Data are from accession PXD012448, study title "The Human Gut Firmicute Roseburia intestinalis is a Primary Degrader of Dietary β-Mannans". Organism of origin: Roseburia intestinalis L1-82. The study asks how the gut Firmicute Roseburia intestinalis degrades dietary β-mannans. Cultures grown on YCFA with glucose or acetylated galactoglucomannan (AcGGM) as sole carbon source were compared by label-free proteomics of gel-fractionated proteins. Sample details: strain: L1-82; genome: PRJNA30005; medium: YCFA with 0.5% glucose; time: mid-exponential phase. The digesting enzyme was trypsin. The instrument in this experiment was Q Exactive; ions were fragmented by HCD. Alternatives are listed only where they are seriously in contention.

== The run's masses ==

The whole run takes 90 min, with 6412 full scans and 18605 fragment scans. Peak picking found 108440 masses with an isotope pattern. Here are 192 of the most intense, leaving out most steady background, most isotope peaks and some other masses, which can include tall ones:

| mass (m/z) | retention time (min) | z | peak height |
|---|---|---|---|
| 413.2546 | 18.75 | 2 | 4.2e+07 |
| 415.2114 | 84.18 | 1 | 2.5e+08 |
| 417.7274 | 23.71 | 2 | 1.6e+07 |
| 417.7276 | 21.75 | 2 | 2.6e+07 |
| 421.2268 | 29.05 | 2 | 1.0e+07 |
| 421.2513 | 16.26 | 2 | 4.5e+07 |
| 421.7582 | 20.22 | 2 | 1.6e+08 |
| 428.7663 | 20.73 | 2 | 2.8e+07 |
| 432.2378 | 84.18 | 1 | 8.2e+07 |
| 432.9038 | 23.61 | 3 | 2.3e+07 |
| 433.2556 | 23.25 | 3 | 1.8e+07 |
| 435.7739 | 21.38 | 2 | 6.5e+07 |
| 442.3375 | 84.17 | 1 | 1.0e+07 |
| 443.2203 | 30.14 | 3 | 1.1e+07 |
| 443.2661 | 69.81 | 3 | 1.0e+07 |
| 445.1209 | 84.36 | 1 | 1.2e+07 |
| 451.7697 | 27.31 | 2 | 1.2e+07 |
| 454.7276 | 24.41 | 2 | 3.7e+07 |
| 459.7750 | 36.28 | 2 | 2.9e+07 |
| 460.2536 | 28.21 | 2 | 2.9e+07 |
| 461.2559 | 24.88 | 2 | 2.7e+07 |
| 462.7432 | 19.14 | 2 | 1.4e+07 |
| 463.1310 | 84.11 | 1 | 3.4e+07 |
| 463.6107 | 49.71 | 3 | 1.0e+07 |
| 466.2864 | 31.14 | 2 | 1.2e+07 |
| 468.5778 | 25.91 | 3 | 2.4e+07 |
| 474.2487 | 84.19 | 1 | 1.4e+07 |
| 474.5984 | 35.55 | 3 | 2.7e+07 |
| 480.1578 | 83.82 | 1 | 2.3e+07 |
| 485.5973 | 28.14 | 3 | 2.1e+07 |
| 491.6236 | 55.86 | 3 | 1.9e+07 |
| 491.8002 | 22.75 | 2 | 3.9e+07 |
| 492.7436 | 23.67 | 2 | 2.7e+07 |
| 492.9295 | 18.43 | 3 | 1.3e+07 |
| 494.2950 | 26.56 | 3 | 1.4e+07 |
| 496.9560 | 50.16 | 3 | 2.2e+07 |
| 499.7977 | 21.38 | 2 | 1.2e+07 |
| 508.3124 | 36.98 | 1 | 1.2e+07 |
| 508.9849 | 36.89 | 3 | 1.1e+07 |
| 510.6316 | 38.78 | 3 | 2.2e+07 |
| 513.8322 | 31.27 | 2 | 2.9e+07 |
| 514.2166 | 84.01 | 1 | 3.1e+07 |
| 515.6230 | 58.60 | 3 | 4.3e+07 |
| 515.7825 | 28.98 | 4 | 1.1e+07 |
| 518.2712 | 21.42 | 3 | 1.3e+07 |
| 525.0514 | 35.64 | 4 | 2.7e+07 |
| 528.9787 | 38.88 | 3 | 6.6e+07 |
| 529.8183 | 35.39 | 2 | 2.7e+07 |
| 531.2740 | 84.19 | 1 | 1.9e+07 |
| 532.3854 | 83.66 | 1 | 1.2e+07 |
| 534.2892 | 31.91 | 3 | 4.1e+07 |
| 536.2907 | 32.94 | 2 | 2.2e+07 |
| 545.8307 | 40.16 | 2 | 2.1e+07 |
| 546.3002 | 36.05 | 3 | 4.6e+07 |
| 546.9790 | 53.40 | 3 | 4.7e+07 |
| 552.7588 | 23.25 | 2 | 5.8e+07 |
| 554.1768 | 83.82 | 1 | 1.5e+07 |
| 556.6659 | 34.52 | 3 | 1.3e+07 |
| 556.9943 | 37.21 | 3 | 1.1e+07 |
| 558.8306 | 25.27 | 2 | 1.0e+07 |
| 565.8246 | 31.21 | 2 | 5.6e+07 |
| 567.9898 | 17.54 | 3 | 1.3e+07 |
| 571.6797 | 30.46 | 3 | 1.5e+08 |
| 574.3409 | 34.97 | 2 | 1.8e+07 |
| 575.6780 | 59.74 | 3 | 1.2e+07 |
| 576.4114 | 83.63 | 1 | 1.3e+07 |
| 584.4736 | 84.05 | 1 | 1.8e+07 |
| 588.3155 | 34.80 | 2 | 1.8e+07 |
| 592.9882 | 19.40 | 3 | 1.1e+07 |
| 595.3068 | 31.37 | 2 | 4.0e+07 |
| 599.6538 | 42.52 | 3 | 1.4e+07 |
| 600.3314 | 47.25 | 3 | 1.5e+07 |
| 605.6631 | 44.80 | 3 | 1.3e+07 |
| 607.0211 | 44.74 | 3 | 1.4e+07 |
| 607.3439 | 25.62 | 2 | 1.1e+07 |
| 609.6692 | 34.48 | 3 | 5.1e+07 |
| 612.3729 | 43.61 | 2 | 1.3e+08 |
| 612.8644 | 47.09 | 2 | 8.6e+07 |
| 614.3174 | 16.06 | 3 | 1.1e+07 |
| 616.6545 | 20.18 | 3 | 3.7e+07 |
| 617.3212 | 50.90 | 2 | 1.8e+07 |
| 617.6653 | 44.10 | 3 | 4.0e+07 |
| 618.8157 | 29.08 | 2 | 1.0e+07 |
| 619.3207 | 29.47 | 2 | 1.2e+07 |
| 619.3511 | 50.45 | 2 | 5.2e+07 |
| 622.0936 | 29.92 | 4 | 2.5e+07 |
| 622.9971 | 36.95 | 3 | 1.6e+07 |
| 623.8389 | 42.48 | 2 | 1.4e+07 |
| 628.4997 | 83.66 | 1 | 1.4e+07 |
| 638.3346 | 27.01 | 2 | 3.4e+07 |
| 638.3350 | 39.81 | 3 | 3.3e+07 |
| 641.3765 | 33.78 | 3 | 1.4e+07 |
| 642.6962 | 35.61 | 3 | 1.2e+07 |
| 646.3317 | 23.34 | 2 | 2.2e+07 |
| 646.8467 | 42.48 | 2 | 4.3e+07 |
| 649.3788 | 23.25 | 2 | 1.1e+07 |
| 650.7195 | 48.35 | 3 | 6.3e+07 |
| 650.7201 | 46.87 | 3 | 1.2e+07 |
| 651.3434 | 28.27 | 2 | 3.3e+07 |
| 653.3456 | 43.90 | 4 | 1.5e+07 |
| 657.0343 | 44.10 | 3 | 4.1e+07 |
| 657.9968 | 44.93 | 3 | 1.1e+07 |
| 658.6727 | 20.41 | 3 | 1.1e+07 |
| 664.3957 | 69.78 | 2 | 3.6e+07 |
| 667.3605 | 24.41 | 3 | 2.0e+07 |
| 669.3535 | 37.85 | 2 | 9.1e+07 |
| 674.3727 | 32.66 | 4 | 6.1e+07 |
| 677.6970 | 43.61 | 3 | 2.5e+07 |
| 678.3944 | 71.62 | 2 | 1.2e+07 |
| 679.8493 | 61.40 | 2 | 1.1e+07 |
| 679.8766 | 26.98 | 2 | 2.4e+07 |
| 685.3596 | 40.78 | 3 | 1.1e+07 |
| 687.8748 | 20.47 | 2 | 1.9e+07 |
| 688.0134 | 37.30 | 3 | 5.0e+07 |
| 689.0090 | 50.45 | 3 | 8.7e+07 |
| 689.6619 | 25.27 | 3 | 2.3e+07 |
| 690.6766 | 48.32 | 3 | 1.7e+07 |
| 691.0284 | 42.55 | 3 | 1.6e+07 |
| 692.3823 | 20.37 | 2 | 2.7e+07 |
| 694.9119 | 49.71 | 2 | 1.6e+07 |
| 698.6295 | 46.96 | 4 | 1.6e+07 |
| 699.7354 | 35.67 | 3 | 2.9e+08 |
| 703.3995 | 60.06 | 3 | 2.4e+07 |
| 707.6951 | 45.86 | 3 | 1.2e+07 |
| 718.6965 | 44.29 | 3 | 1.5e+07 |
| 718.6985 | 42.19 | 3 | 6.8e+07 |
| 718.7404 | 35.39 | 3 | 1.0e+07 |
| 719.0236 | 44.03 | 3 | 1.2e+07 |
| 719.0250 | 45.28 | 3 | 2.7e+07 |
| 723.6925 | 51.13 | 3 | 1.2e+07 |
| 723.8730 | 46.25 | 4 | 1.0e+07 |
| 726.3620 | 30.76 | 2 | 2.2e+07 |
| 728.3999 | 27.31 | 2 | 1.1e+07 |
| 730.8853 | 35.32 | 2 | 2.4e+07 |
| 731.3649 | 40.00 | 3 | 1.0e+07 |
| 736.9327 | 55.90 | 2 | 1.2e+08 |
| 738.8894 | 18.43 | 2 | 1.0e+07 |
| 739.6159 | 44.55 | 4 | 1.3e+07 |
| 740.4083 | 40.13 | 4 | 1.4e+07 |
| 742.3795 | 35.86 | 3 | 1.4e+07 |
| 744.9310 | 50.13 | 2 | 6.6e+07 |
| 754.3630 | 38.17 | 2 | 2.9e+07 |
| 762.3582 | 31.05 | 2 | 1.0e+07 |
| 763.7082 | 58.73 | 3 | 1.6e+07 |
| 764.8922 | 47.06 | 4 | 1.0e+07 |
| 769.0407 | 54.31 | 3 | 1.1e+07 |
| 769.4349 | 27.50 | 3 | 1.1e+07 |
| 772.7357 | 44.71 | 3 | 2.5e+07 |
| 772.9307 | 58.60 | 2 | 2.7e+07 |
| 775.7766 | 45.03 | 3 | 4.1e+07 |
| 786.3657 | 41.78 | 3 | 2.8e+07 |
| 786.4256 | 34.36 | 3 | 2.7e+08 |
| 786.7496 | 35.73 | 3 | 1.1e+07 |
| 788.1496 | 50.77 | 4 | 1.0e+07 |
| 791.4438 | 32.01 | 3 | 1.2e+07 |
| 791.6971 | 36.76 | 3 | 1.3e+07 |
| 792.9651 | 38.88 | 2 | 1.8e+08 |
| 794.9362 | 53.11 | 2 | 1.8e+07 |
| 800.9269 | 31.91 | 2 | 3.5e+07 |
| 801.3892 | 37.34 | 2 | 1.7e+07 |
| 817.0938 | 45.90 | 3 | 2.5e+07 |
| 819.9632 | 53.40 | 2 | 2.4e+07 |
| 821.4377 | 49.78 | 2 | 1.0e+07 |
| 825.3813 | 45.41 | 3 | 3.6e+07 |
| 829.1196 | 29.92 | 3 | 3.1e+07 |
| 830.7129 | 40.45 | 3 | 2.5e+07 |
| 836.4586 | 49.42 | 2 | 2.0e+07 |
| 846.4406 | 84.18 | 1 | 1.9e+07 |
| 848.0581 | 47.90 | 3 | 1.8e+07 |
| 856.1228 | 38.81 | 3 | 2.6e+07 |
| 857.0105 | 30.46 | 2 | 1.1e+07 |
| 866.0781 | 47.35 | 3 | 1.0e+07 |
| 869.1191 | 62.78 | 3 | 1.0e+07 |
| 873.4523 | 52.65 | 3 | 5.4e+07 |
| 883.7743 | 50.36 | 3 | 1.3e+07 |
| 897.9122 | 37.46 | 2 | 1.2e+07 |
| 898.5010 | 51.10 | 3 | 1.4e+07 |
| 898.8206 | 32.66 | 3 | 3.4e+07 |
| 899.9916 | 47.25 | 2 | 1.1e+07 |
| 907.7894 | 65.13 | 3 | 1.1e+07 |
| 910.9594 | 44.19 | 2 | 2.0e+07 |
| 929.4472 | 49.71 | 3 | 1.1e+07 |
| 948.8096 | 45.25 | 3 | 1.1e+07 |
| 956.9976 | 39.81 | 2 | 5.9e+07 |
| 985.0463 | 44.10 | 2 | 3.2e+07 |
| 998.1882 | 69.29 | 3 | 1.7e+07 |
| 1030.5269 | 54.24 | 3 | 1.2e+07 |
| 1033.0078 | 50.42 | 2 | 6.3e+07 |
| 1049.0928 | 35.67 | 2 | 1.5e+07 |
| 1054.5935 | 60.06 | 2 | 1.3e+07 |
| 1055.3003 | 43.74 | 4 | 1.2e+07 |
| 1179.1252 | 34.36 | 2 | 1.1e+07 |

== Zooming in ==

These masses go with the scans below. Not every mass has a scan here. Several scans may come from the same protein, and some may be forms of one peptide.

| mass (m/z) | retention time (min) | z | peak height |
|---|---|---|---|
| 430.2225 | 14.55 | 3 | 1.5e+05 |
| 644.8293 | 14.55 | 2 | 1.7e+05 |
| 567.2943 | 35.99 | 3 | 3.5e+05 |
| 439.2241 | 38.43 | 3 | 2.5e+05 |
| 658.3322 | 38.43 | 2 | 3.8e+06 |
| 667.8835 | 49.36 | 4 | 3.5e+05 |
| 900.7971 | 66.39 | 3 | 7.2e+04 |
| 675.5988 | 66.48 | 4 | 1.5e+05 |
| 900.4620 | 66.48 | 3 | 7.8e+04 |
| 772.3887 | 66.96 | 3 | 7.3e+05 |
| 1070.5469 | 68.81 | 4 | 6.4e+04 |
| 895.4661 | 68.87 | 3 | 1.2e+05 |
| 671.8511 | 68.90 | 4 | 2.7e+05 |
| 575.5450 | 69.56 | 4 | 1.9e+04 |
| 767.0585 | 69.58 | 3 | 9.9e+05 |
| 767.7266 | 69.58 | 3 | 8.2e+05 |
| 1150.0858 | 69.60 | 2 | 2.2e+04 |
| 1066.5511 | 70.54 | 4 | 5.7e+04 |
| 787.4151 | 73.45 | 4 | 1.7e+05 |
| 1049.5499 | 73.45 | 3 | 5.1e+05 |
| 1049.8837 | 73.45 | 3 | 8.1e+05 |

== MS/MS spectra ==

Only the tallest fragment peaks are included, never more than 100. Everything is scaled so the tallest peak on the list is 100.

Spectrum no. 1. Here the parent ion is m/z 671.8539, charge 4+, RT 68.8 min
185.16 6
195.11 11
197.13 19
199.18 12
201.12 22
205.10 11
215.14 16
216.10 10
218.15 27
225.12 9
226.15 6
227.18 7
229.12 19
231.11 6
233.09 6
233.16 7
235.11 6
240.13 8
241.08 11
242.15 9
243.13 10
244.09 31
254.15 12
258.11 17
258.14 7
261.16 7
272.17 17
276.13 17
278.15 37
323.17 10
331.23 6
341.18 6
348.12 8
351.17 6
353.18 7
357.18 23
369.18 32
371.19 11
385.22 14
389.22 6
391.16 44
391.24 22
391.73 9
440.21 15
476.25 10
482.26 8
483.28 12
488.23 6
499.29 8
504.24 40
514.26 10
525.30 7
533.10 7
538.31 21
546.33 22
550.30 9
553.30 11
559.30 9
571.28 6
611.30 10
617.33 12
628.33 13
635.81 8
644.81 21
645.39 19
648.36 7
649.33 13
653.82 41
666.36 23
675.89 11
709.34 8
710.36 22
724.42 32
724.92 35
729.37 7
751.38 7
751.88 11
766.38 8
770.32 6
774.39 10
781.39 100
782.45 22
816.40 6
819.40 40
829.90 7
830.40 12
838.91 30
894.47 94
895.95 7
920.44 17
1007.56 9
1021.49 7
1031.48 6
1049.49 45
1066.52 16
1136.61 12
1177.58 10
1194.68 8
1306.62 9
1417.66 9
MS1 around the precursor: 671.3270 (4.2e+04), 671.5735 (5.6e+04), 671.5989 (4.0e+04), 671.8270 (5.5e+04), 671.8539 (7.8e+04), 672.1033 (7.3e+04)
Peak assignments:
y2 278.15
y3 391.24
y4 538.31
y5 666.36
y6 781.39
y7 894.47
y8 1007.56
y9 1136.61
b2 229.12
b3 385.22
b4 514.26
b5 571.28
b7 819.40
b8 920.44
b9 1049.49
b10 1177.58
b11 1306.62
b11²⁺ 653.82
b12²⁺ 710.36
b13²⁺ 774.39
b14²⁺ 838.91
y5-NH3 649.33
b9-H2O 1031.48
b11-H2O²⁺ 644.81
b14-H2O²⁺ 829.90
b14-NH3²⁺ 830.40
a2 201.12
a9 1021.49
internal II-CO 199.18
internal EI-CO 215.14
internal DQ-CO 216.10
internal EI-H2O 225.12
internal II 227.18
internal FI-CO 233.16
internal EK-H2O 240.13
internal IQ 242.15
internal EI 243.13
internal DQ 244.09
internal QE 258.11
internal EK 258.14
internal FI 261.16
internal QF 276.13
internal EIQ-H2O 353.18
internal IDQ 357.18
internal EIQ 371.19
internal QFI 389.22
internal DQF 391.16
internal TEKE 488.23
internal KEIQ 499.29
internal IDQF 504.24
Proposed sequence: DLREGTFTEKEIQEIIDQFIMK with an M+1 precursor (very high, 99%)

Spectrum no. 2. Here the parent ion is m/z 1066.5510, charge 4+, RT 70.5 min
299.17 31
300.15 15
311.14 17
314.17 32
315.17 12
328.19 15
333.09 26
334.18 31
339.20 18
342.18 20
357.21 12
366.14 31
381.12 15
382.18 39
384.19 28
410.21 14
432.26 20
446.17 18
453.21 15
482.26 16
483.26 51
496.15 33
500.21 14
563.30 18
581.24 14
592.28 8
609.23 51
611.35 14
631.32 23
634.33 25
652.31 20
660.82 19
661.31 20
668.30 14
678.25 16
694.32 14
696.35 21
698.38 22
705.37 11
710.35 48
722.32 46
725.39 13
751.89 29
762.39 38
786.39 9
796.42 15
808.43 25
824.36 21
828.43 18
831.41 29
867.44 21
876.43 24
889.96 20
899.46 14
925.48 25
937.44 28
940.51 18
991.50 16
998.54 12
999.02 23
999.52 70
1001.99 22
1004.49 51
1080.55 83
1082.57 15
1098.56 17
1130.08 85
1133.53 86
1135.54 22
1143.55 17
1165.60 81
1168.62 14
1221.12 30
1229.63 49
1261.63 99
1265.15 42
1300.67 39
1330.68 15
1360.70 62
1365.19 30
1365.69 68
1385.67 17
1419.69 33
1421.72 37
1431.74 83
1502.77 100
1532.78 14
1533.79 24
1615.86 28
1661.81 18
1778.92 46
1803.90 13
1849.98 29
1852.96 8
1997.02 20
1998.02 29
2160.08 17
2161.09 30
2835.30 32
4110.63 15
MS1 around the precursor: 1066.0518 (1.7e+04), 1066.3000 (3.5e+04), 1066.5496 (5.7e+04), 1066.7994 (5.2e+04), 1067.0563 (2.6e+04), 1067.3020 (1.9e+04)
Peak assignments:
y4 432.26
y5 563.30
y6 634.33
y7 705.37
y8 762.39
y9 876.43
y10 1004.49
y11 1133.53
y12 1261.63
y12²⁺ 631.32
y13 1360.70
y14 1431.74
y15 1502.77
y15²⁺ 751.89
y16 1615.86
y16²⁺ 808.43
y17 1778.92
y17²⁺ 889.96
y18²⁺ 925.48
y19 1997.02
y19²⁺ 999.02
y20 2160.08
y20²⁺ 1080.55
y21²⁺ 1130.08
y22²⁺ 1165.60
y23²⁺ 1229.63
y24²⁺ 1265.15
y25²⁺ 1300.67
y25³⁺ 867.44
y26²⁺ 1365.19
y27²⁺ 1421.72
b3 334.18
b5 609.23
b6 722.32
b8 937.44
b12²⁺ 660.82
b13 1419.69
b13²⁺ 710.35
b14 1532.78
b15 1661.81
b15²⁺ 831.41
b17 1803.90
b19²⁺ 1001.99
y23-NH3²⁺ 1221.12
b12-NH3²⁺ 652.31
a5 581.24
a6 694.32
internal QAV 299.17
internal YF 311.14
internal LEA 314.17
internal TNV 315.17
internal GC[Carbamidomethyl]D 333.09
internal VKE-H2O 339.20
internal AAQA 342.18
internal VKE 357.21
internal YGC[Carbamidomethyl] 381.12
internal YFA 382.18
internal PATN 384.19
internal VYF 410.21
internal GC[Carbamidomethyl]DI 446.17
internal PATNV 483.26
internal YGC[Carbamidomethyl]D 496.15
y19²⁺ iso1 999.52
y26²⁺ iso1 1365.69
b14 iso1 1533.79
y19 iso1 1998.02
y20 iso1 2161.09
Proposed sequence: IYGC[Carbamidomethyl]DISKPATNVLEAAQAVYFAYLAAVKEQNGAAMSLGR with an M+2 precursor (very high, 99%)

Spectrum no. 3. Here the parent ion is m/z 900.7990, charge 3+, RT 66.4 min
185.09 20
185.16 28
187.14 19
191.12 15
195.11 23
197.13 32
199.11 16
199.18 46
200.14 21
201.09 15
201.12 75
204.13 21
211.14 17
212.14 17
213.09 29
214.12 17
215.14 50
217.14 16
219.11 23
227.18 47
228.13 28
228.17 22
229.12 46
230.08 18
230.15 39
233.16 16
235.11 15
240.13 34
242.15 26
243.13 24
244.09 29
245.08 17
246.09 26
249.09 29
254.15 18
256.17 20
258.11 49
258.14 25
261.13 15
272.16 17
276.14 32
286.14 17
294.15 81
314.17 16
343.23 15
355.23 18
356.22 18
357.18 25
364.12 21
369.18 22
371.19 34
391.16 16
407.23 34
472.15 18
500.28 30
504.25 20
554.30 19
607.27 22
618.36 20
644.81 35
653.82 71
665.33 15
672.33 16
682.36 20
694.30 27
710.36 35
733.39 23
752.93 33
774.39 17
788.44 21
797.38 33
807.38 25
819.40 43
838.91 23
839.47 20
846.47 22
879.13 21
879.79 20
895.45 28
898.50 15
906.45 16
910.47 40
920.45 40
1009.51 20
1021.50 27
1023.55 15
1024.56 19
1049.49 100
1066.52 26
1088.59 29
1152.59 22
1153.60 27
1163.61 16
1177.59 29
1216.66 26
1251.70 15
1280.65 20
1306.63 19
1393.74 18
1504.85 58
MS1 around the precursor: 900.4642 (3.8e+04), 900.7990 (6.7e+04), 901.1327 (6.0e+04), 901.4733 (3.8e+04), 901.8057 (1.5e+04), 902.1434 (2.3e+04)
Peak assignments:
y2 294.15
y3 407.23
y4 554.30
y5 682.36
y6 797.38
y7 910.47
y8 1023.55
y9 1152.59
y10 1280.65
y11 1393.74
b2 229.12
b6 672.33
b7 819.40
b8 920.45
b9 1049.49
b10 1177.59
b11 1306.63
b11²⁺ 653.82
b12²⁺ 710.36
b13²⁺ 774.39
b14²⁺ 838.91
b15²⁺ 895.45
b17²⁺ 1009.51
y2-CH4SO 230.15
y2-H2O 276.14
y3-CH4SO 343.23
y5-CH4SO 618.36
y5-NH3 665.33
y6-CH4SO 733.39
y7-CH4SO 846.47
y9-CH4SO 1088.59
y10-CH4SO 1216.66
b11-H2O²⁺ 644.81
a2 201.12
a9 1021.50
precursor-CH4SO³⁺ 879.13
internal EII 356.22
internal IDQ 357.18
internal EIQ 371.19
internal DQF 391.16
internal IDQF 504.25
y8 iso1 1024.56
y9 iso1 1153.60
Proposed sequence: DLREGTFTEKEIQEIIDQFIM[Oxidation]K with an M+1 precursor (very high, 99%)

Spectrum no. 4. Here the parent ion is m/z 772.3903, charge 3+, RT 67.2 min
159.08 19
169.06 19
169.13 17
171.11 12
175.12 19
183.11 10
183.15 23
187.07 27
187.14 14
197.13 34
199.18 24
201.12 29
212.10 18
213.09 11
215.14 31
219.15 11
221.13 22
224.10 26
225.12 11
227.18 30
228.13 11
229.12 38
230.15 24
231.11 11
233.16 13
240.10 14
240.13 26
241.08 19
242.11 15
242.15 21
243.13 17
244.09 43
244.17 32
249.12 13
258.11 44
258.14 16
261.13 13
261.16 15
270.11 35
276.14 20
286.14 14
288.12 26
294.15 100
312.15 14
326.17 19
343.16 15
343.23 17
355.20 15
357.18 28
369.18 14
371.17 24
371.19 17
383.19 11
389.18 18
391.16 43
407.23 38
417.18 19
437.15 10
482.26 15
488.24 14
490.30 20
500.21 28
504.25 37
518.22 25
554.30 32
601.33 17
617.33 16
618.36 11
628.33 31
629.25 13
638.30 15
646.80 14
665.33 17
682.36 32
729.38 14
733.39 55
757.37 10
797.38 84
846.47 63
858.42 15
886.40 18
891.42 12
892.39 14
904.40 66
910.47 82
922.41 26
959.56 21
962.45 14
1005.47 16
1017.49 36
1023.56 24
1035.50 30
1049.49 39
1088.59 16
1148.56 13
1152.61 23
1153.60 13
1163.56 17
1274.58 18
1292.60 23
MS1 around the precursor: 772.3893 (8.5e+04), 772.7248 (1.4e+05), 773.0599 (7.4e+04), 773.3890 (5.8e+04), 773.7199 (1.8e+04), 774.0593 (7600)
Peak assignments:
y2 294.15
y3 407.23
y4 554.30
y5 682.36
y6 797.38
y7 910.47
y8 1023.56
y9 1152.61
b2 187.07
b3 288.12
b8 922.41
b9 1035.50
b10 1163.56
b11 1292.60
b11²⁺ 646.80
y2-CH4SO 230.15
y2-H2O 276.14
y3-CH4SO 343.23
y4-CH4SO 490.30
y5-CH4SO 618.36
y5-NH3 665.33
y6-CH4SO 733.39
y7-CH4SO 846.47
y8-CH4SO 959.56
y9-CH4SO 1088.59
b2-H2O 169.06
b3-H2O 270.11
b4-H2O 417.18
b5-H2O 518.22
b8-H2O 904.40
b9-H2O 1017.49
b11-H2O 1274.58
a2 159.08
internal IDQ 357.18
internal EIQ 371.19
internal DQF 391.16
internal TEKE 488.24
internal IDQF 504.25
Proposed sequence: EGTFTEKEIQEIIDQFIM[Oxidation]K (very high, 99%)

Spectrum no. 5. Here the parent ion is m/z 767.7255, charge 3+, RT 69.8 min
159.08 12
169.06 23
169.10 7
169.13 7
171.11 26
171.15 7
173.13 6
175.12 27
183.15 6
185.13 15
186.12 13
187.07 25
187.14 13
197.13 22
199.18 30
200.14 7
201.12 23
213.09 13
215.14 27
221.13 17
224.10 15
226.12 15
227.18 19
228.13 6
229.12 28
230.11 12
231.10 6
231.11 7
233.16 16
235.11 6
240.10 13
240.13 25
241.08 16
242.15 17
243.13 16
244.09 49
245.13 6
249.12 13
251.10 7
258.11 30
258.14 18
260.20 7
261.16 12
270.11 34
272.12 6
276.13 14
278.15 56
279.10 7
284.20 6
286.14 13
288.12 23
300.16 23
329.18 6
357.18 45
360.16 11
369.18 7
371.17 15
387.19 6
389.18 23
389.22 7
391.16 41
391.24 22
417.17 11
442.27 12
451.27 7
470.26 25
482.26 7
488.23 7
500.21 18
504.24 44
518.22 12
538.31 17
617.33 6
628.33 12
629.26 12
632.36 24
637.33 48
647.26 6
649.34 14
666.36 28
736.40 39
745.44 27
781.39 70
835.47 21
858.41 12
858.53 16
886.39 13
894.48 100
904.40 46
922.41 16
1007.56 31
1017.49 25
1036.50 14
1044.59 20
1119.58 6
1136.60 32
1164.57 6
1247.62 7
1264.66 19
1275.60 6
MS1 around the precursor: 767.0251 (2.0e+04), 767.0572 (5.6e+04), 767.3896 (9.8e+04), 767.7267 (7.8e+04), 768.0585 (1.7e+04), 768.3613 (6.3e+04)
Peak assignments:
y2 278.15
y3 391.24
y4 538.31
y5 666.36
y6 781.39
y7 894.48
y8 1007.56
y9 1136.60
y10 1264.66
b2 187.07
b3 288.12
b8 922.41
y5-NH3 649.34
y9-NH3 1119.58
y10-NH3 1247.62
b2-H2O 169.06
b3-H2O 270.11
b4-H2O 417.17
b5-H2O 518.22
b6-H2O 647.26
b8-H2O 904.40
b9-H2O 1017.49
a2 159.08
internal IDQ 357.18
internal EKE-H2O 369.18
internal EKE 387.19
internal QFI 389.22
internal DQF 391.16
internal IIDQ 470.26
internal TEKE 488.23
internal IDQF 504.24
Proposed sequence: EGTFTEKEIQEIIDQFIMK with an M+2 precursor (very high, 99%)

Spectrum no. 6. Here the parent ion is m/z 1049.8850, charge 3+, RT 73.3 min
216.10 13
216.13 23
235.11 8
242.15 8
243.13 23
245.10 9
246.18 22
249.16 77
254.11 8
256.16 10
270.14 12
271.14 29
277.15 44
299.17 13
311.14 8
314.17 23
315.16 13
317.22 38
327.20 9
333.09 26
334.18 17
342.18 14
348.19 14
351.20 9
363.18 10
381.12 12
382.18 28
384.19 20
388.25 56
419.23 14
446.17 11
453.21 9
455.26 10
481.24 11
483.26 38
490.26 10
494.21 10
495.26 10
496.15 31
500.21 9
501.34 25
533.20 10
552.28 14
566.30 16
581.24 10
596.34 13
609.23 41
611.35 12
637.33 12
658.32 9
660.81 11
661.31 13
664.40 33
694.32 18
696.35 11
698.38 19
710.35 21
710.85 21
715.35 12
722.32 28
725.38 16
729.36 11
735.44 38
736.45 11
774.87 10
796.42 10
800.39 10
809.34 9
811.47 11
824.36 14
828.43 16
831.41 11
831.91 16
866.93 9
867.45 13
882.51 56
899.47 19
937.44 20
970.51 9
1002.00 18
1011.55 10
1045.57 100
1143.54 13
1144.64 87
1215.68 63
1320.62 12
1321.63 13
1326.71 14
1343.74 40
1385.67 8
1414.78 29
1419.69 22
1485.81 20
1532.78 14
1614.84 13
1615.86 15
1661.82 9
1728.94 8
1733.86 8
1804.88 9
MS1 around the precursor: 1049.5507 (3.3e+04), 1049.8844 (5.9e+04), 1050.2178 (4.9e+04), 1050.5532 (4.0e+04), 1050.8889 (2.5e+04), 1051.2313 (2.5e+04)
Peak assignments:
y2 246.18
y3 317.22
y4 388.25
y5 501.34
y6 664.40
y7 735.44
y8 882.51
y9 1045.57
y10 1144.64
y11 1215.68
y12 1343.74
y13 1414.78
y14 1485.81
y15 1614.84
b2 277.15
b3 334.18
b4 494.21
b5 609.23
b6 722.32
b7 809.34
b8 937.44
b12 1320.62
b12²⁺ 660.81
b13 1419.69
b13²⁺ 710.35
b14 1532.78
b15 1661.82
b15²⁺ 831.41
b16²⁺ 866.93
b19²⁺ 1002.00
y12-NH3 1326.71
a2 249.16
a5 581.24
a6 694.32
internal TN 216.10
internal SK 216.13
internal AY 235.11
internal AAV 242.15
internal LE 243.13
internal LAA 256.16
internal PAT 270.14
internal AAQ 271.14
internal QAV 299.17
internal YF 311.14
internal LEA 314.17
internal TNV 315.16
internal NVL 327.20
internal GC[Carbamidomethyl]D 333.09
internal AAQA 342.18
internal AYL 348.19
internal YGC[Carbamidomethyl] 381.12
internal YFA 382.18
internal PATN 384.19
internal AYLA 419.23
internal GC[Carbamidomethyl]DI 446.17
internal AVYF 481.24
internal PATNV 483.26
internal FAYL 495.26
internal YGC[Carbamidomethyl]D 496.15
internal PATNVL 596.34
b13²⁺ iso1 710.85
b15²⁺ iso1 831.91
b12 iso1 1321.63
y15 iso1 1615.86
Proposed sequence: IYGC[Carbamidomethyl]DISKPATNVLEAAQAVYFAYLAAVK with an M+1 precursor (very high, 99%)

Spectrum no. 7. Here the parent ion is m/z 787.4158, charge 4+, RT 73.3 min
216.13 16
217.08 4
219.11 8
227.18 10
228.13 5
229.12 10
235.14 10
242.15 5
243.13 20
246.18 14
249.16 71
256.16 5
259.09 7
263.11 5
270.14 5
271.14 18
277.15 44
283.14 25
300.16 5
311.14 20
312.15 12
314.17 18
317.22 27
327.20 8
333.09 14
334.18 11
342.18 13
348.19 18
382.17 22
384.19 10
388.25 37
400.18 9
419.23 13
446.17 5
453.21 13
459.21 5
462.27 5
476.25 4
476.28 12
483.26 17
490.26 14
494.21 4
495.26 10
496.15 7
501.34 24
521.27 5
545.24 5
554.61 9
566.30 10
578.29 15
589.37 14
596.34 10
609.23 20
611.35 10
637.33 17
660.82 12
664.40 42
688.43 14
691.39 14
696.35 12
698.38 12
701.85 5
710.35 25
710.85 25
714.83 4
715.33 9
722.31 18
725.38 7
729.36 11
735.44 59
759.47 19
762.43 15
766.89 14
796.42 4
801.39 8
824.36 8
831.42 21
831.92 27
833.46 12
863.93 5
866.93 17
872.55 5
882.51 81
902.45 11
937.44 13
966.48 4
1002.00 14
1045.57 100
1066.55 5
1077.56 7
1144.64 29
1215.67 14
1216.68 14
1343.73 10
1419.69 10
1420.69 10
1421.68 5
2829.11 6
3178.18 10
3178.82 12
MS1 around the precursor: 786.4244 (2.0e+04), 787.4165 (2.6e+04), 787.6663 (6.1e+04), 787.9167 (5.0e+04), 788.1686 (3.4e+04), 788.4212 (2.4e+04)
Peak assignments:
y2 246.18
y3 317.22
y4 388.25
y5 501.34
y6 664.40
y7 735.44
y8 882.51
y9 1045.57
y10 1144.64
y11 1215.67
y12 1343.73
b2 277.15
b3 334.18
b4 494.21
b5 609.23
b6 722.31
b8 937.44
b12²⁺ 660.82
b13 1419.69
b13²⁺ 710.35
b14²⁺ 766.89
b15²⁺ 831.42
b16²⁺ 866.93
b17²⁺ 902.45
b18²⁺ 966.48
b19²⁺ 1002.00
a2 249.16
internal SK 216.13
internal FA 219.11
internal DI 229.12
internal AAV 242.15
internal LE 243.13
internal LAA 256.16
internal PAT 270.14
internal AAQ 271.14
internal YF-CO 283.14
internal YF 311.14
internal LEA 314.17
internal NVL 327.20
internal GC[Carbamidomethyl]D 333.09
internal AAQA 342.18
internal AYL 348.19
internal YFA 382.17
internal PATN 384.19
internal EAAQ 400.18
internal AYLA 419.23
internal GC[Carbamidomethyl]DI 446.17
internal PATNV 483.26
internal FAYL 495.26
internal YGC[Carbamidomethyl]D 496.15
internal YFAY 545.24
internal PATNVL 596.34
b13²⁺ iso1 710.85
b15²⁺ iso1 831.92
y11 iso1 1216.68
b13 iso1 1420.69
Proposed sequence: IYGC[Carbamidomethyl]DISKPATNVLEAAQAVYFAYLAAVK (very high, 99%)

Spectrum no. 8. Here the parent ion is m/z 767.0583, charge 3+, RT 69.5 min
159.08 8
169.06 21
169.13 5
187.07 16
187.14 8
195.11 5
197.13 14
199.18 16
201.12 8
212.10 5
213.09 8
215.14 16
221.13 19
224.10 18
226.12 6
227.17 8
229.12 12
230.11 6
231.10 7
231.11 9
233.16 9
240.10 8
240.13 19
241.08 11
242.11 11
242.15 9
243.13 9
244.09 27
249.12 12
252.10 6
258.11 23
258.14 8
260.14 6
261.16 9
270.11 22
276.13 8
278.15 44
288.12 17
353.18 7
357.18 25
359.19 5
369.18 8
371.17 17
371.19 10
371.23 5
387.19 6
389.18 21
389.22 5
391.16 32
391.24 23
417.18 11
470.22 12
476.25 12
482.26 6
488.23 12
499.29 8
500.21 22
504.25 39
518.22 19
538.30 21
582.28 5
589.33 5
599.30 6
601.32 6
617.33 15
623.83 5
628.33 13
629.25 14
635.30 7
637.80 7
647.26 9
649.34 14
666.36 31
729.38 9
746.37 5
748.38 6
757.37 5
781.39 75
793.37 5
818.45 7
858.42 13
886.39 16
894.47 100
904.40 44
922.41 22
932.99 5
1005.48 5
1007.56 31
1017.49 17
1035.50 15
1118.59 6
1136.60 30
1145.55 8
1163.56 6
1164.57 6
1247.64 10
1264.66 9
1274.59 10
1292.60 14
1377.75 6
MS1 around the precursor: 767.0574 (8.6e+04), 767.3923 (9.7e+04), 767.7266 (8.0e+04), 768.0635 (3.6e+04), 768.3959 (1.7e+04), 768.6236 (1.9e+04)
Relative to scan 4, the neutral mass is about 16.00 Da lighter. The peaks in common include that scan's b2, b3, b8, b9, b10 and b11. Moved by the same mass: that scan's y2 to 278.15, y3 to 391.24, y4 to 538.30, y5 to 666.36, y6 to 781.39.
Peak assignments:
y2 278.15
y3 391.24
y4 538.30
y5 666.36
y6 781.39
y7 894.47
y8 1007.56
y9 1136.60
y10 1264.66
y11 1377.75
y15²⁺ 932.99
b2 187.07
b3 288.12
b7 793.37
b8 922.41
b9 1035.50
b10 1163.56
b10²⁺ 582.28
b11 1292.60
y2-H2O 260.14
y5-NH3 649.34
y9-H2O 1118.59
y10-NH3 1247.64
y10-H2O²⁺ 623.83
b2-H2O 169.06
b3-H2O 270.11
b4-H2O 417.18
b5-H2O 518.22
b6-H2O 647.26
b8-H2O 904.40
b9-H2O 1017.49
b10-H2O 1145.55
b11-H2O 1274.59
b11-H2O²⁺ 637.80
a2 159.08
internal II-CO 199.18
internal ID-CO 201.12
internal TE-H2O 213.09
internal EI-CO 215.14
internal TF-CO 221.13
internal II 227.17
internal ID 229.12
internal QE-CO 230.11
internal TE 231.10
internal TF-H2O 231.11
internal FI-CO 233.16
internal QE-H2O 240.10
internal EK-H2O 240.13
internal IQ 242.15
internal EI 243.13
internal DQ 244.09
internal TF 249.12
internal QE 258.11
internal EK 258.14
internal FI 261.16
internal QF 276.13
internal EIQ-H2O 353.18
internal IDQ 357.18
internal TEK 359.19
internal EKE-H2O 369.18
internal EIQ 371.19
internal KEI 371.23
internal EKE 387.19
internal QFI 389.22
internal DQF 391.16
internal TEKE 488.23
internal KEIQ 499.29
internal IDQF 504.25
b10 iso1 1164.57
Proposed sequence: EGTFTEKEIQEIIDQFIMK (very high, 99%)

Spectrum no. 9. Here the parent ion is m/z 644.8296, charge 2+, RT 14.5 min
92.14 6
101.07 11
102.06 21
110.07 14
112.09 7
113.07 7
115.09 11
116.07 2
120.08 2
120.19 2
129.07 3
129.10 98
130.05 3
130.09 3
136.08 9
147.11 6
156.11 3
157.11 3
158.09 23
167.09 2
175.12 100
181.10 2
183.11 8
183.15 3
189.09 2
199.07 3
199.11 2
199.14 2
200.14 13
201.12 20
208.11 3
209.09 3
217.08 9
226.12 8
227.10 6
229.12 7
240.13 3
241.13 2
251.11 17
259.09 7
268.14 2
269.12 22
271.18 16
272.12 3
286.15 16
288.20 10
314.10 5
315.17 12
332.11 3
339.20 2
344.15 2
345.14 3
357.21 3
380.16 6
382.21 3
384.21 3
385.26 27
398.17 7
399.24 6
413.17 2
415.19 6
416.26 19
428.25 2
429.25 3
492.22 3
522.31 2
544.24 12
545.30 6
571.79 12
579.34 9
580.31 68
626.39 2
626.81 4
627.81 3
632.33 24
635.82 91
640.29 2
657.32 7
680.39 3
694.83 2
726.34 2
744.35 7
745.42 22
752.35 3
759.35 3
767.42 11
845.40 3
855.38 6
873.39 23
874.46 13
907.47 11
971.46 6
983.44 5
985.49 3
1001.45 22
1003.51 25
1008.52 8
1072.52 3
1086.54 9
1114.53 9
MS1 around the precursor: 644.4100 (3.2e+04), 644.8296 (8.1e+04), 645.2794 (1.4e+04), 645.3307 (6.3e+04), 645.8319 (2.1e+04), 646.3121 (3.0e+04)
Peak assignments:
y1 175.12
y2 288.20
y3 416.26
y4 545.30
y5 632.33
y6 745.42
y7 874.46
y8 1003.51
y9²⁺ 580.31
b2 286.15
b3 415.19
b4 544.24
b5 657.32
b6 744.35
b7 873.39
b8 1001.45
b9 1114.53
y1-H2O 157.11
y1-NH3 158.09
y2-NH3 271.18
y3-NH3 399.24
y8-H2O 985.49
y9-NH3²⁺ 571.79
b2-H2O 268.14
b2-NH3 269.12
b3-NH3 398.17
b5-NH3 640.29
b6-H2O 726.34
b7-H2O 855.38
b8-H2O 983.44
b8-H2O²⁺ 492.22
a1 102.06
a7 845.40
a9 1086.54
precursor-H2O²⁺ 635.82
internal LS-H2O 183.11
internal SE-CO 189.09
internal SE-H2O 199.07
internal LS 201.12
internal SE 217.08
internal EE 259.09
internal SEQ 345.14
immonium Q 101.07
immonium R-NH3 112.09
Proposed sequence: EREELSEQIR (very high, 99%)

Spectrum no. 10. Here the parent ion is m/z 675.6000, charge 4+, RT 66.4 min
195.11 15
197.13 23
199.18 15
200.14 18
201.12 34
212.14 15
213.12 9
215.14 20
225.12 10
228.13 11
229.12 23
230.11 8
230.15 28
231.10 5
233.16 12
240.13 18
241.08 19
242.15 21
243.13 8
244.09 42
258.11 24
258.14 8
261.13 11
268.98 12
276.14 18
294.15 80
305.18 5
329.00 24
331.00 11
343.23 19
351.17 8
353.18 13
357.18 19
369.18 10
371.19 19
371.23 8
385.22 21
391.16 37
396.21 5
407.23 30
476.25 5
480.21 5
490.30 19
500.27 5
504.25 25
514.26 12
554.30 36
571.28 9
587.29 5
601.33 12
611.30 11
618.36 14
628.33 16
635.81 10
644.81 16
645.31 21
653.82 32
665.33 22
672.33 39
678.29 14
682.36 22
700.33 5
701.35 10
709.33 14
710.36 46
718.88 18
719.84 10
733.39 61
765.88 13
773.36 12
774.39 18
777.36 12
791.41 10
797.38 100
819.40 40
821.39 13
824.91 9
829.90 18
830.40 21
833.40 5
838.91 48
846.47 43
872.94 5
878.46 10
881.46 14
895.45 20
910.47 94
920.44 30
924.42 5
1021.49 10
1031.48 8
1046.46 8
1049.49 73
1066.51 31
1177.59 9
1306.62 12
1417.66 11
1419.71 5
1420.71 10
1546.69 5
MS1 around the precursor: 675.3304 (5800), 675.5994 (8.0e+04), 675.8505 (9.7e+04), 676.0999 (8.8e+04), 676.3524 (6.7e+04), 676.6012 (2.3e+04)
Against scan 4, the neutral mass is about 384.22 Da heavier. Recurring here: that scan's y2, y3, y4, y5, y6 and y7. Shifted by that mass, divided by the ion's charge: that scan's b2 to 571.28 (b5 here), b3 to 672.33 (b6 here), b8 to 1306.62 (b11 here), b9 to 1419.71 (b12 here), b11²⁺ to 838.91 (b14²⁺ here).
Peak assignments:
y2 294.15
y3 407.23
y4 554.30
y5 682.36
y6 797.38
y7 910.47
b2 229.12
b3 385.22
b4 514.26
b5 571.28
b6 672.33
b7 819.40
b8 920.44
b9 1049.49
b10 1177.59
b11 1306.62
b11²⁺ 653.82
b12 1419.71
b12²⁺ 710.36
b13²⁺ 774.39
b14²⁺ 838.91
b15²⁺ 895.45
y2-CH4SO 230.15
y2-H2O 276.14
y3-CH4SO 343.23
y4-CH4SO 490.30
y5-CH4SO 618.36
y5-NH3 665.33
y6-CH4SO 733.39
y7-CH4SO 846.47
y14-H2O²⁺ 881.46
b9-H2O 1031.48
b11-H2O²⁺ 644.81
b12-H2O²⁺ 701.35
b13-NH3²⁺ 765.88
b14-H2O²⁺ 829.90
b14-NH3²⁺ 830.40
a2 201.12
a7 791.41
a9 1021.49
internal EI-CO 215.14
internal EI-H2O 225.12
internal QE-CO 230.11
internal TE 231.10
internal EK-H2O 240.13
internal IQ 242.15
internal EI 243.13
internal DQ 244.09
internal QE 258.11
internal EK 258.14
internal IM[Oxidation] 261.13
internal EIQ-H2O 353.18
internal IDQ 357.18
internal EIQ 371.19
internal KEI 371.23
internal DQF 391.16
internal IDQF 504.25
b11-H2O²⁺ iso1 645.31
Proposed sequence: DLREGTFTEKEIQEIIDQFIM[Oxidation]K (very high, 99%)

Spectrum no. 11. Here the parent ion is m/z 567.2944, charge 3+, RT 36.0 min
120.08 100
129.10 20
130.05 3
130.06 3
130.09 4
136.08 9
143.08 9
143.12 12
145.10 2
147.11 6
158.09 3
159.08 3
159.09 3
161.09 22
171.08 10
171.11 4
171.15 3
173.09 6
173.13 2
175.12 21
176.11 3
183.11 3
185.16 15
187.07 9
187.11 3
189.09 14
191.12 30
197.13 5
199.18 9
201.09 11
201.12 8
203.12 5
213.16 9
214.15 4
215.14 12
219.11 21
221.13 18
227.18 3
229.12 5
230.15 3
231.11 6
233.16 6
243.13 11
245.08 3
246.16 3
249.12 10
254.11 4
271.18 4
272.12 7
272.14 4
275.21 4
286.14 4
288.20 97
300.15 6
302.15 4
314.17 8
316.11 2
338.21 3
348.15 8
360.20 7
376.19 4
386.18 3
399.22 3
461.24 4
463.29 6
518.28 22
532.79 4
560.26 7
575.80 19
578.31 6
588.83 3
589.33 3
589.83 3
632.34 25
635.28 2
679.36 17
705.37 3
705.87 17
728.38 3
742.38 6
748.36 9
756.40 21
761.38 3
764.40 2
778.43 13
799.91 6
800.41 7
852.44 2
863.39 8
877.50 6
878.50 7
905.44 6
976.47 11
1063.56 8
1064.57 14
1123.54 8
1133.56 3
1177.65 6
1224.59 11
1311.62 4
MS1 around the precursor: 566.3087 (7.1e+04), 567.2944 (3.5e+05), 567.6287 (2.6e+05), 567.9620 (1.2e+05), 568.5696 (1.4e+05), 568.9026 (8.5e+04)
Peak assignments:
y1 175.12
y2 288.20
y8²⁺ 518.28
y9²⁺ 575.80
y10²⁺ 632.34
y11²⁺ 705.87
y12²⁺ 756.40
y13²⁺ 799.91
b2 189.09
y1-NH3 158.09
y2-NH3 271.18
y6-NH3 742.38
y7-NH3 905.44
y9-NH3 1133.56
b2-H2O 171.08
b3-H2O 272.12
a2 161.09
internal AE-CO 173.09
internal AE 201.09
internal LD-CO 201.12
internal TF-CO 221.13
internal LD 229.12
internal TF-H2O 231.11
internal TF 249.12
internal FLD 376.19
immonium F 120.08
immonium Y 136.08
y13²⁺ iso1 800.41
Proposed sequence: TSTFLDIYAERDLR (very high, 99%)

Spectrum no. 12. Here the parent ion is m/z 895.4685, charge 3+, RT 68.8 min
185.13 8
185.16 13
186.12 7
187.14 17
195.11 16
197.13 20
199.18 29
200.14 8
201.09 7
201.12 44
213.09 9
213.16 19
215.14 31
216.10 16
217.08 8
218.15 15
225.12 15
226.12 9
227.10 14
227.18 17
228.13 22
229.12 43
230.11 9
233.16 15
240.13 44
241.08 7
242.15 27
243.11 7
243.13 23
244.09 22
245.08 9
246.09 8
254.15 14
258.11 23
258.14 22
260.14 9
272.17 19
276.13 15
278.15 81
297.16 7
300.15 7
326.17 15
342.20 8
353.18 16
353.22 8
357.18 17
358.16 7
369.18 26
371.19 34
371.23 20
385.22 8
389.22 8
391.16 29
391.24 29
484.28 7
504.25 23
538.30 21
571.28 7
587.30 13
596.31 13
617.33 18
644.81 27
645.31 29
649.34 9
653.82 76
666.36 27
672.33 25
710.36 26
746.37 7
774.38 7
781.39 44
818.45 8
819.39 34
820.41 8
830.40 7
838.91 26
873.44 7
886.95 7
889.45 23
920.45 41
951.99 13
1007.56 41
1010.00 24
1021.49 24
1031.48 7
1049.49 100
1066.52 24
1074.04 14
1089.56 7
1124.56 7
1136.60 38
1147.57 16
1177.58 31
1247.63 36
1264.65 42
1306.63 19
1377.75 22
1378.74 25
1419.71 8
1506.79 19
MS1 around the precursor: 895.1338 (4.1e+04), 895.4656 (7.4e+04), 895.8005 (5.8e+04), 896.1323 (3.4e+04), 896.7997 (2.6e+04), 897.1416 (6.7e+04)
Peak assignments:
y2 278.15
y3 391.24
y4 538.30
y5 666.36
y6 781.39
y8 1007.56
y9 1136.60
y10 1264.65
y11 1377.75
y12 1506.79
b2 229.12
b3 385.22
b5 571.28
b6 672.33
b7 819.39
b8 920.45
b9 1049.49
b10 1177.58
b11 1306.63
b11²⁺ 653.82
b12 1419.71
b12²⁺ 710.36
b14²⁺ 838.91
b16²⁺ 951.99
y2-H2O 260.14
y5-NH3 649.34
y10-NH3 1247.63
b9-H2O 1031.48
b11-H2O²⁺ 644.81
b14-NH3²⁺ 830.40
b15-NH3²⁺ 886.95
a2 201.12
a9 1021.49
precursor-NH3³⁺ 889.45
internal II-CO 199.18
internal EI-CO 215.14
internal DQ-CO 216.10
internal EI-H2O 225.12
internal II 227.18
internal QE-CO 230.11
internal EK-H2O 240.13
internal IQ 242.15
internal EI 243.13
internal DQ 244.09
internal QE 258.11
internal EK 258.14
internal QF 276.13
internal IID 342.20
internal EIQ-H2O 353.18
internal KEI-H2O 353.22
internal IDQ 357.18
internal EIQ 371.19
internal KEI 371.23
internal QFI 389.22
internal DQF 391.16
internal IQEI 484.28
internal IDQF 504.25
b11-H2O²⁺ iso1 645.31
y11 iso1 1378.74
Proposed sequence: DLREGTFTEKEIQEIIDQFIMK with an M+1 precursor (very high, 99%)

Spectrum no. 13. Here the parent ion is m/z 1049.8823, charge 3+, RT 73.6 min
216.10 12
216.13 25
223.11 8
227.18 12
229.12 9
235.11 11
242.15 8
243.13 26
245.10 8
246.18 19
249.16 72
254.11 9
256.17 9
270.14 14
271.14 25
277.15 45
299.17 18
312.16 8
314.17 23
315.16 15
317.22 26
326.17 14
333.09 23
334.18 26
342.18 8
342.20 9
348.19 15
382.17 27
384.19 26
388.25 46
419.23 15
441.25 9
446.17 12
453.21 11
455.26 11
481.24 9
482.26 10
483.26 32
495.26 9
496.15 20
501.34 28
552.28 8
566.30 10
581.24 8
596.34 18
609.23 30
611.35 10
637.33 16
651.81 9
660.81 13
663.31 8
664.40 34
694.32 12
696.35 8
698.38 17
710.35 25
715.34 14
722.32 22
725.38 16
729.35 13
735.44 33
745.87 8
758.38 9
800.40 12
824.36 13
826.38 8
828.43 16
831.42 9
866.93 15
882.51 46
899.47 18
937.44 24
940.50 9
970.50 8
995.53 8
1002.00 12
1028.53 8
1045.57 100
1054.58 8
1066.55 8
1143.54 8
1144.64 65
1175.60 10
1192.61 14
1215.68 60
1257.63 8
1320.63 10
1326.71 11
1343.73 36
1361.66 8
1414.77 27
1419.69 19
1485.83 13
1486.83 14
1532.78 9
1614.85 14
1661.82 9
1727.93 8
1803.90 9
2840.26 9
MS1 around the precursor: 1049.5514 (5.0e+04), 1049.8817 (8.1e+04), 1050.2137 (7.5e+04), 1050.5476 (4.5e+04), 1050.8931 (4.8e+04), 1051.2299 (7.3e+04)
Peak assignments:
y2 246.18
y3 317.22
y4 388.25
y5 501.34
y6 664.40
y7 735.44
y8 882.51
y9 1045.57
y10 1144.64
y11 1215.68
y12 1343.73
y13 1414.77
y15 1614.85
y16 1727.93
b2 277.15
b3 334.18
b5 609.23
b6 722.32
b8 937.44
b12 1320.63
b12²⁺ 660.81
b13 1419.69
b13²⁺ 710.35
b14 1532.78
b15 1661.82
b15²⁺ 831.42
b16²⁺ 866.93
b17 1803.90
b19²⁺ 1002.00
y12-NH3 1326.71
b12-H2O²⁺ 651.81
b14-NH3²⁺ 758.38
a2 249.16
a5 581.24
a6 694.32
internal TN 216.10
internal SK 216.13
internal DI 229.12
internal AY 235.11
internal AAV 242.15
internal LE 243.13
internal LAA 256.17
internal PAT 270.14
internal AAQ 271.14
internal QAV 299.17
internal LEA 314.17
internal TNV 315.16
internal GC[Carbamidomethyl]D 333.09
internal AAQA 342.18
internal VLE 342.20
internal AYL 348.19
internal YFA 382.17
internal PATN 384.19
internal AYLA 419.23
internal GC[Carbamidomethyl]DI 446.17
internal AVYF 481.24
internal PATNV 483.26
internal FAYL 495.26
internal YGC[Carbamidomethyl]D 496.15
internal PATNVL 596.34
Proposed sequence: IYGC[Carbamidomethyl]DISKPATNVLEAAQAVYFAYLAAVK with an M+1 precursor (very high, 99%)

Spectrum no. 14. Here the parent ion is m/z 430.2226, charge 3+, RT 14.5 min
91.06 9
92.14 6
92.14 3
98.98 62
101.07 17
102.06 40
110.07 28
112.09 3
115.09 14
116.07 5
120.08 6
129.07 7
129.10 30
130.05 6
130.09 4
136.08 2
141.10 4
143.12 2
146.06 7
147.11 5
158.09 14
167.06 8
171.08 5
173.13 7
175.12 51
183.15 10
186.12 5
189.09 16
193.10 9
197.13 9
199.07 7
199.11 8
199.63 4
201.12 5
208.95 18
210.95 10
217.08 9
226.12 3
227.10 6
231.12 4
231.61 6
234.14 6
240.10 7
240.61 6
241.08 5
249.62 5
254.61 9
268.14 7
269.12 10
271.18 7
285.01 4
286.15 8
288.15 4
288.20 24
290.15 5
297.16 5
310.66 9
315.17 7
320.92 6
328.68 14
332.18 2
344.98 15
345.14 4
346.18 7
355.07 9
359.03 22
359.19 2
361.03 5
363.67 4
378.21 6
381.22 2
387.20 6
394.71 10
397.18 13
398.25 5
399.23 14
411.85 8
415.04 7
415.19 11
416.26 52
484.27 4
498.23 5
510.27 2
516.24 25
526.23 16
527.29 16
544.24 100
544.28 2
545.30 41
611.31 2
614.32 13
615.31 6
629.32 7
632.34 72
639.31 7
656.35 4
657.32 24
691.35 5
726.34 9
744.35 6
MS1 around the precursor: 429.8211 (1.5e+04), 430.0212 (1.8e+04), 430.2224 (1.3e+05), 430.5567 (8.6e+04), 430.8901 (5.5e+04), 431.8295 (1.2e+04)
The same neutral mass as scan 9, at another charge and at about the same time. The peaks in common include that scan's b4, b5, b6, y1, y2, y3, y4 and y5.
Peak assignments:
y1 175.12
y2 288.20
y3 416.26
y4 545.30
y5 632.34
b2 286.15
b3 415.19
b4 544.24
b5 657.32
b6 744.35
y1-NH3 158.09
y2-NH3 271.18
y3-H2O 398.25
y3-NH3 399.23
y4-H2O 527.29
y5-H2O 614.32
y5-NH3 615.31
b2-H2O 268.14
b2-NH3 269.12
b3-H2O 397.18
b4-H2O 526.23
b5-H2O 639.31
b6-H2O 726.34
b6-H2O²⁺ 363.67
a1 102.06
a3 387.20
a4 516.24
a5 629.32
internal LS-CO 173.13
internal SE-CO 189.09
internal SE-H2O 199.07
internal LS 201.12
internal SE 217.08
internal SEQ 345.14
immonium Q 101.07
immonium R-NH3 112.09
Proposed sequence: EREELSEQIR (very high, 99%)

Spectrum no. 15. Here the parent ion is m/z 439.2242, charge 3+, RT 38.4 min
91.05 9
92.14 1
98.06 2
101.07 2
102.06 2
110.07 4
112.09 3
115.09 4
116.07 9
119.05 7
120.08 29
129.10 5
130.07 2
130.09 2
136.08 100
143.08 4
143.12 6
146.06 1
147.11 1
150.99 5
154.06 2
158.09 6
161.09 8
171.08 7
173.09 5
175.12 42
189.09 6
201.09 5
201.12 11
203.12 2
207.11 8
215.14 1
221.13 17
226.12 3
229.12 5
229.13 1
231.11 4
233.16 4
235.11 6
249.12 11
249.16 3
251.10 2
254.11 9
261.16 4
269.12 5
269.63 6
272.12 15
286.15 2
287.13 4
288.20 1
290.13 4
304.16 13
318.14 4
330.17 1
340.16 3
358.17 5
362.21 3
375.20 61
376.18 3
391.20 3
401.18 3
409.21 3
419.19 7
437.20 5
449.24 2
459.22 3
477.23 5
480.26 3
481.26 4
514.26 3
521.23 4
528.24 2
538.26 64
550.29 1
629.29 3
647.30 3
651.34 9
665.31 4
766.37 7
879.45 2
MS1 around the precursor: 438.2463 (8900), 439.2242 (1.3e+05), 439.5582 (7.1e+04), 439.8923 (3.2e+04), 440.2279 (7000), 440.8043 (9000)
Peak assignments:
y1 175.12
y2 304.16
y3 375.20
y4 538.26
y4²⁺ 269.63
y5 651.34
y6 766.37
y7 879.45
b2 189.09
b3 290.13
b4 437.20
b5 550.29
b6 665.31
y1-NH3 158.09
y2-H2O 286.15
y2-NH3 287.13
y3-NH3 358.17
y4-NH3 521.23
b2-H2O 171.08
b3-H2O 272.12
b4-H2O 419.19
b6-H2O 647.30
a2 161.09
a4 409.21
internal AE-CO 173.09
internal AE 201.09
internal LD-CO 201.12
internal YA-CO 207.11
internal TF-CO 221.13
internal LD 229.12
internal TF-H2O 231.11
internal FL-CO 233.16
internal YA 235.11
internal TF 249.12
internal FL 261.16
internal TFL 362.21
internal FLD 376.18
internal STFL 449.24
internal TFLD 477.23
immonium E 102.06
immonium R-NH3 112.09
immonium F 120.08
immonium Y 136.08
Proposed sequence: TSTFLDIYAER (very high, 99%)

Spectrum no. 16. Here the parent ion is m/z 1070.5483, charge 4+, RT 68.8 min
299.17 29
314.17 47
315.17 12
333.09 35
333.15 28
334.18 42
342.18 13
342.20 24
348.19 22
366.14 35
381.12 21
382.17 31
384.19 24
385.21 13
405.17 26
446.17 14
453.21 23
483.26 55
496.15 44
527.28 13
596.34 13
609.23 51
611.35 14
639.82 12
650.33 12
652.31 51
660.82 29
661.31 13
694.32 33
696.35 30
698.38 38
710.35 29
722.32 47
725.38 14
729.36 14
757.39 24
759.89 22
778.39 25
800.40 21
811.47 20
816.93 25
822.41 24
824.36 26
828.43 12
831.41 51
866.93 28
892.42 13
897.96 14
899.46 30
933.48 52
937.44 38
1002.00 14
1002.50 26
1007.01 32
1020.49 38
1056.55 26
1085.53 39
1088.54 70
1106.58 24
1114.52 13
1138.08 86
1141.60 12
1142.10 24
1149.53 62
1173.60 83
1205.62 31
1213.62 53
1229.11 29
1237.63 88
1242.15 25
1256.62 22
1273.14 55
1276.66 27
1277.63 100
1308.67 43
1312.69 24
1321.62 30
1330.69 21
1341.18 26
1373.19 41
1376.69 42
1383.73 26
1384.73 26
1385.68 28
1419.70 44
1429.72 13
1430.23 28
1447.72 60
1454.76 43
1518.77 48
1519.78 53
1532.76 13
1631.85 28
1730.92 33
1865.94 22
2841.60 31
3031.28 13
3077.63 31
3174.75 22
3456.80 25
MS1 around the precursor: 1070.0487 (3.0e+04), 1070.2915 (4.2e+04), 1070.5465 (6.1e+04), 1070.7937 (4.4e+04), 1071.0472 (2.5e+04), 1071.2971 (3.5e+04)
Peak assignments:
y6 650.33
y8 778.39
y9 892.42
y10 1020.49
y11 1149.53
y12 1277.63
y13 1376.69
y14 1447.72
y15 1518.77
y15²⁺ 759.89
y16 1631.85
y17²⁺ 897.96
y18 1865.94
y18²⁺ 933.48
y19²⁺ 1007.01
y20²⁺ 1088.54
y21²⁺ 1138.08
y22²⁺ 1173.60
y23²⁺ 1237.63
y24²⁺ 1273.14
y25²⁺ 1308.67
y26²⁺ 1373.19
y27²⁺ 1429.72
b3 334.18
b5 609.23
b6 722.32
b8 937.44
b12²⁺ 660.82
b13 1419.70
b13²⁺ 710.35
b14 1532.76
b15²⁺ 831.41
b16²⁺ 866.93
b19²⁺ 1002.00
y9-CH4SO 828.43
y11-CH4SO 1085.53
y12-CH4SO 1213.62
y13-CH4SO 1312.69
y14-CH4SO 1383.73
y15-CH4SO 1454.76
y17-CH4SO 1730.92
y20-CH4SO²⁺ 1056.55
y22-CH4SO²⁺ 1141.60
y23-CH4SO²⁺ 1205.62
y23-NH3²⁺ 1229.11
y25-CH4SO²⁺ 1276.66
y26-CH4SO²⁺ 1341.18
b12-NH3²⁺ 652.31
b15-H2O²⁺ 822.41
a6 694.32
internal QAV 299.17
internal LEA 314.17
internal TNV 315.17
internal GC[Carbamidomethyl]D 333.09
internal AAQA 342.18
internal VLE 342.20
internal AYL 348.19
internal YGC[Carbamidomethyl] 381.12
internal YFA 382.17
internal PATN 384.19
internal LEAA 385.21
internal GC[Carbamidomethyl]DI 446.17
internal PATNV 483.26
internal YGC[Carbamidomethyl]D 496.15
internal PATNVL 596.34
b19²⁺ iso1 1002.50
y22-CH4SO²⁺ iso1 1142.10
y14-CH4SO iso1 1384.73
y27²⁺ iso1 1430.23
y15 iso1 1519.78
Proposed sequence: IYGC[Carbamidomethyl]DISKPATNVLEAAQAVYFAYLAAVKEQNGAAM[Oxidation]SLGR with an M+2 precursor (very high, 99%)

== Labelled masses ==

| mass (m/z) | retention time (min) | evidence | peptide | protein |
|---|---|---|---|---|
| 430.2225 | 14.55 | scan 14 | EREELSEQIR | pflB |
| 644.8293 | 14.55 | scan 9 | EREELSEQIR | pflB |
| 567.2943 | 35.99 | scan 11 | TSTFLDIYAERDLR | pflB |
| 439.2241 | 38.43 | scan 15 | TSTFLDIYAER | pflB |
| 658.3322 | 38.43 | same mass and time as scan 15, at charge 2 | TSTFLDIYAER | pflB |
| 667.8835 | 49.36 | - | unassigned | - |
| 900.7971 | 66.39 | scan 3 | DLREGTFTEKEIQEIIDQFIM[Oxidation]K with an M+1 precursor | pflB |
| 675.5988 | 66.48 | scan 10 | DLREGTFTEKEIQEIIDQFIM[Oxidation]K | pflB |
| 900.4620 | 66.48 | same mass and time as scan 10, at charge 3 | DLREGTFTEKEIQEIIDQFIM[Oxidation]K | pflB |
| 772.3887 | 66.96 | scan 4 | EGTFTEKEIQEIIDQFIM[Oxidation]K | pflB |
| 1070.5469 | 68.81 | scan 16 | IYGC[Carbamidomethyl]DISKPATNVLEAAQAVYFAYLAAVKEQNGAAM[Oxidation]SLGR with an M+2 precursor | pflB |
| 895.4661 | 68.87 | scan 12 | DLREGTFTEKEIQEIIDQFIMK with an M+1 precursor | pflB |
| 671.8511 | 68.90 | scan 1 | DLREGTFTEKEIQEIIDQFIMK with an M+1 precursor | pflB |
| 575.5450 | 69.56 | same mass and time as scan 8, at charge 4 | EGTFTEKEIQEIIDQFIMK | pflB |
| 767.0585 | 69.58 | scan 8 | EGTFTEKEIQEIIDQFIMK | pflB |
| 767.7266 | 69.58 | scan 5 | EGTFTEKEIQEIIDQFIMK with an M+2 precursor | pflB |
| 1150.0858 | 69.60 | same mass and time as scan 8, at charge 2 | EGTFTEKEIQEIIDQFIMK | pflB |
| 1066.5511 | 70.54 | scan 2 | IYGC[Carbamidomethyl]DISKPATNVLEAAQAVYFAYLAAVKEQNGAAMSLGR with an M+2 precursor | pflB |
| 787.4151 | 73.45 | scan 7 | IYGC[Carbamidomethyl]DISKPATNVLEAAQAVYFAYLAAVK | pflB |
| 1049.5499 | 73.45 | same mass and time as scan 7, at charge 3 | IYGC[Carbamidomethyl]DISKPATNVLEAAQAVYFAYLAAVK | pflB |
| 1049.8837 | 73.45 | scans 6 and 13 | IYGC[Carbamidomethyl]DISKPATNVLEAAQAVYFAYLAAVK with an M+1 precursor | pflB |

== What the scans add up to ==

- Scans 1, 2, 3, 4, 5, 6, 7, 8, 9, 10, 11, 12, 13, 14, 15 and 16: 7 peptides of Formate acetyltransferase (pflB, C7G8N9). These scans cover residues 229-238 and 249-321 of its 763 residues.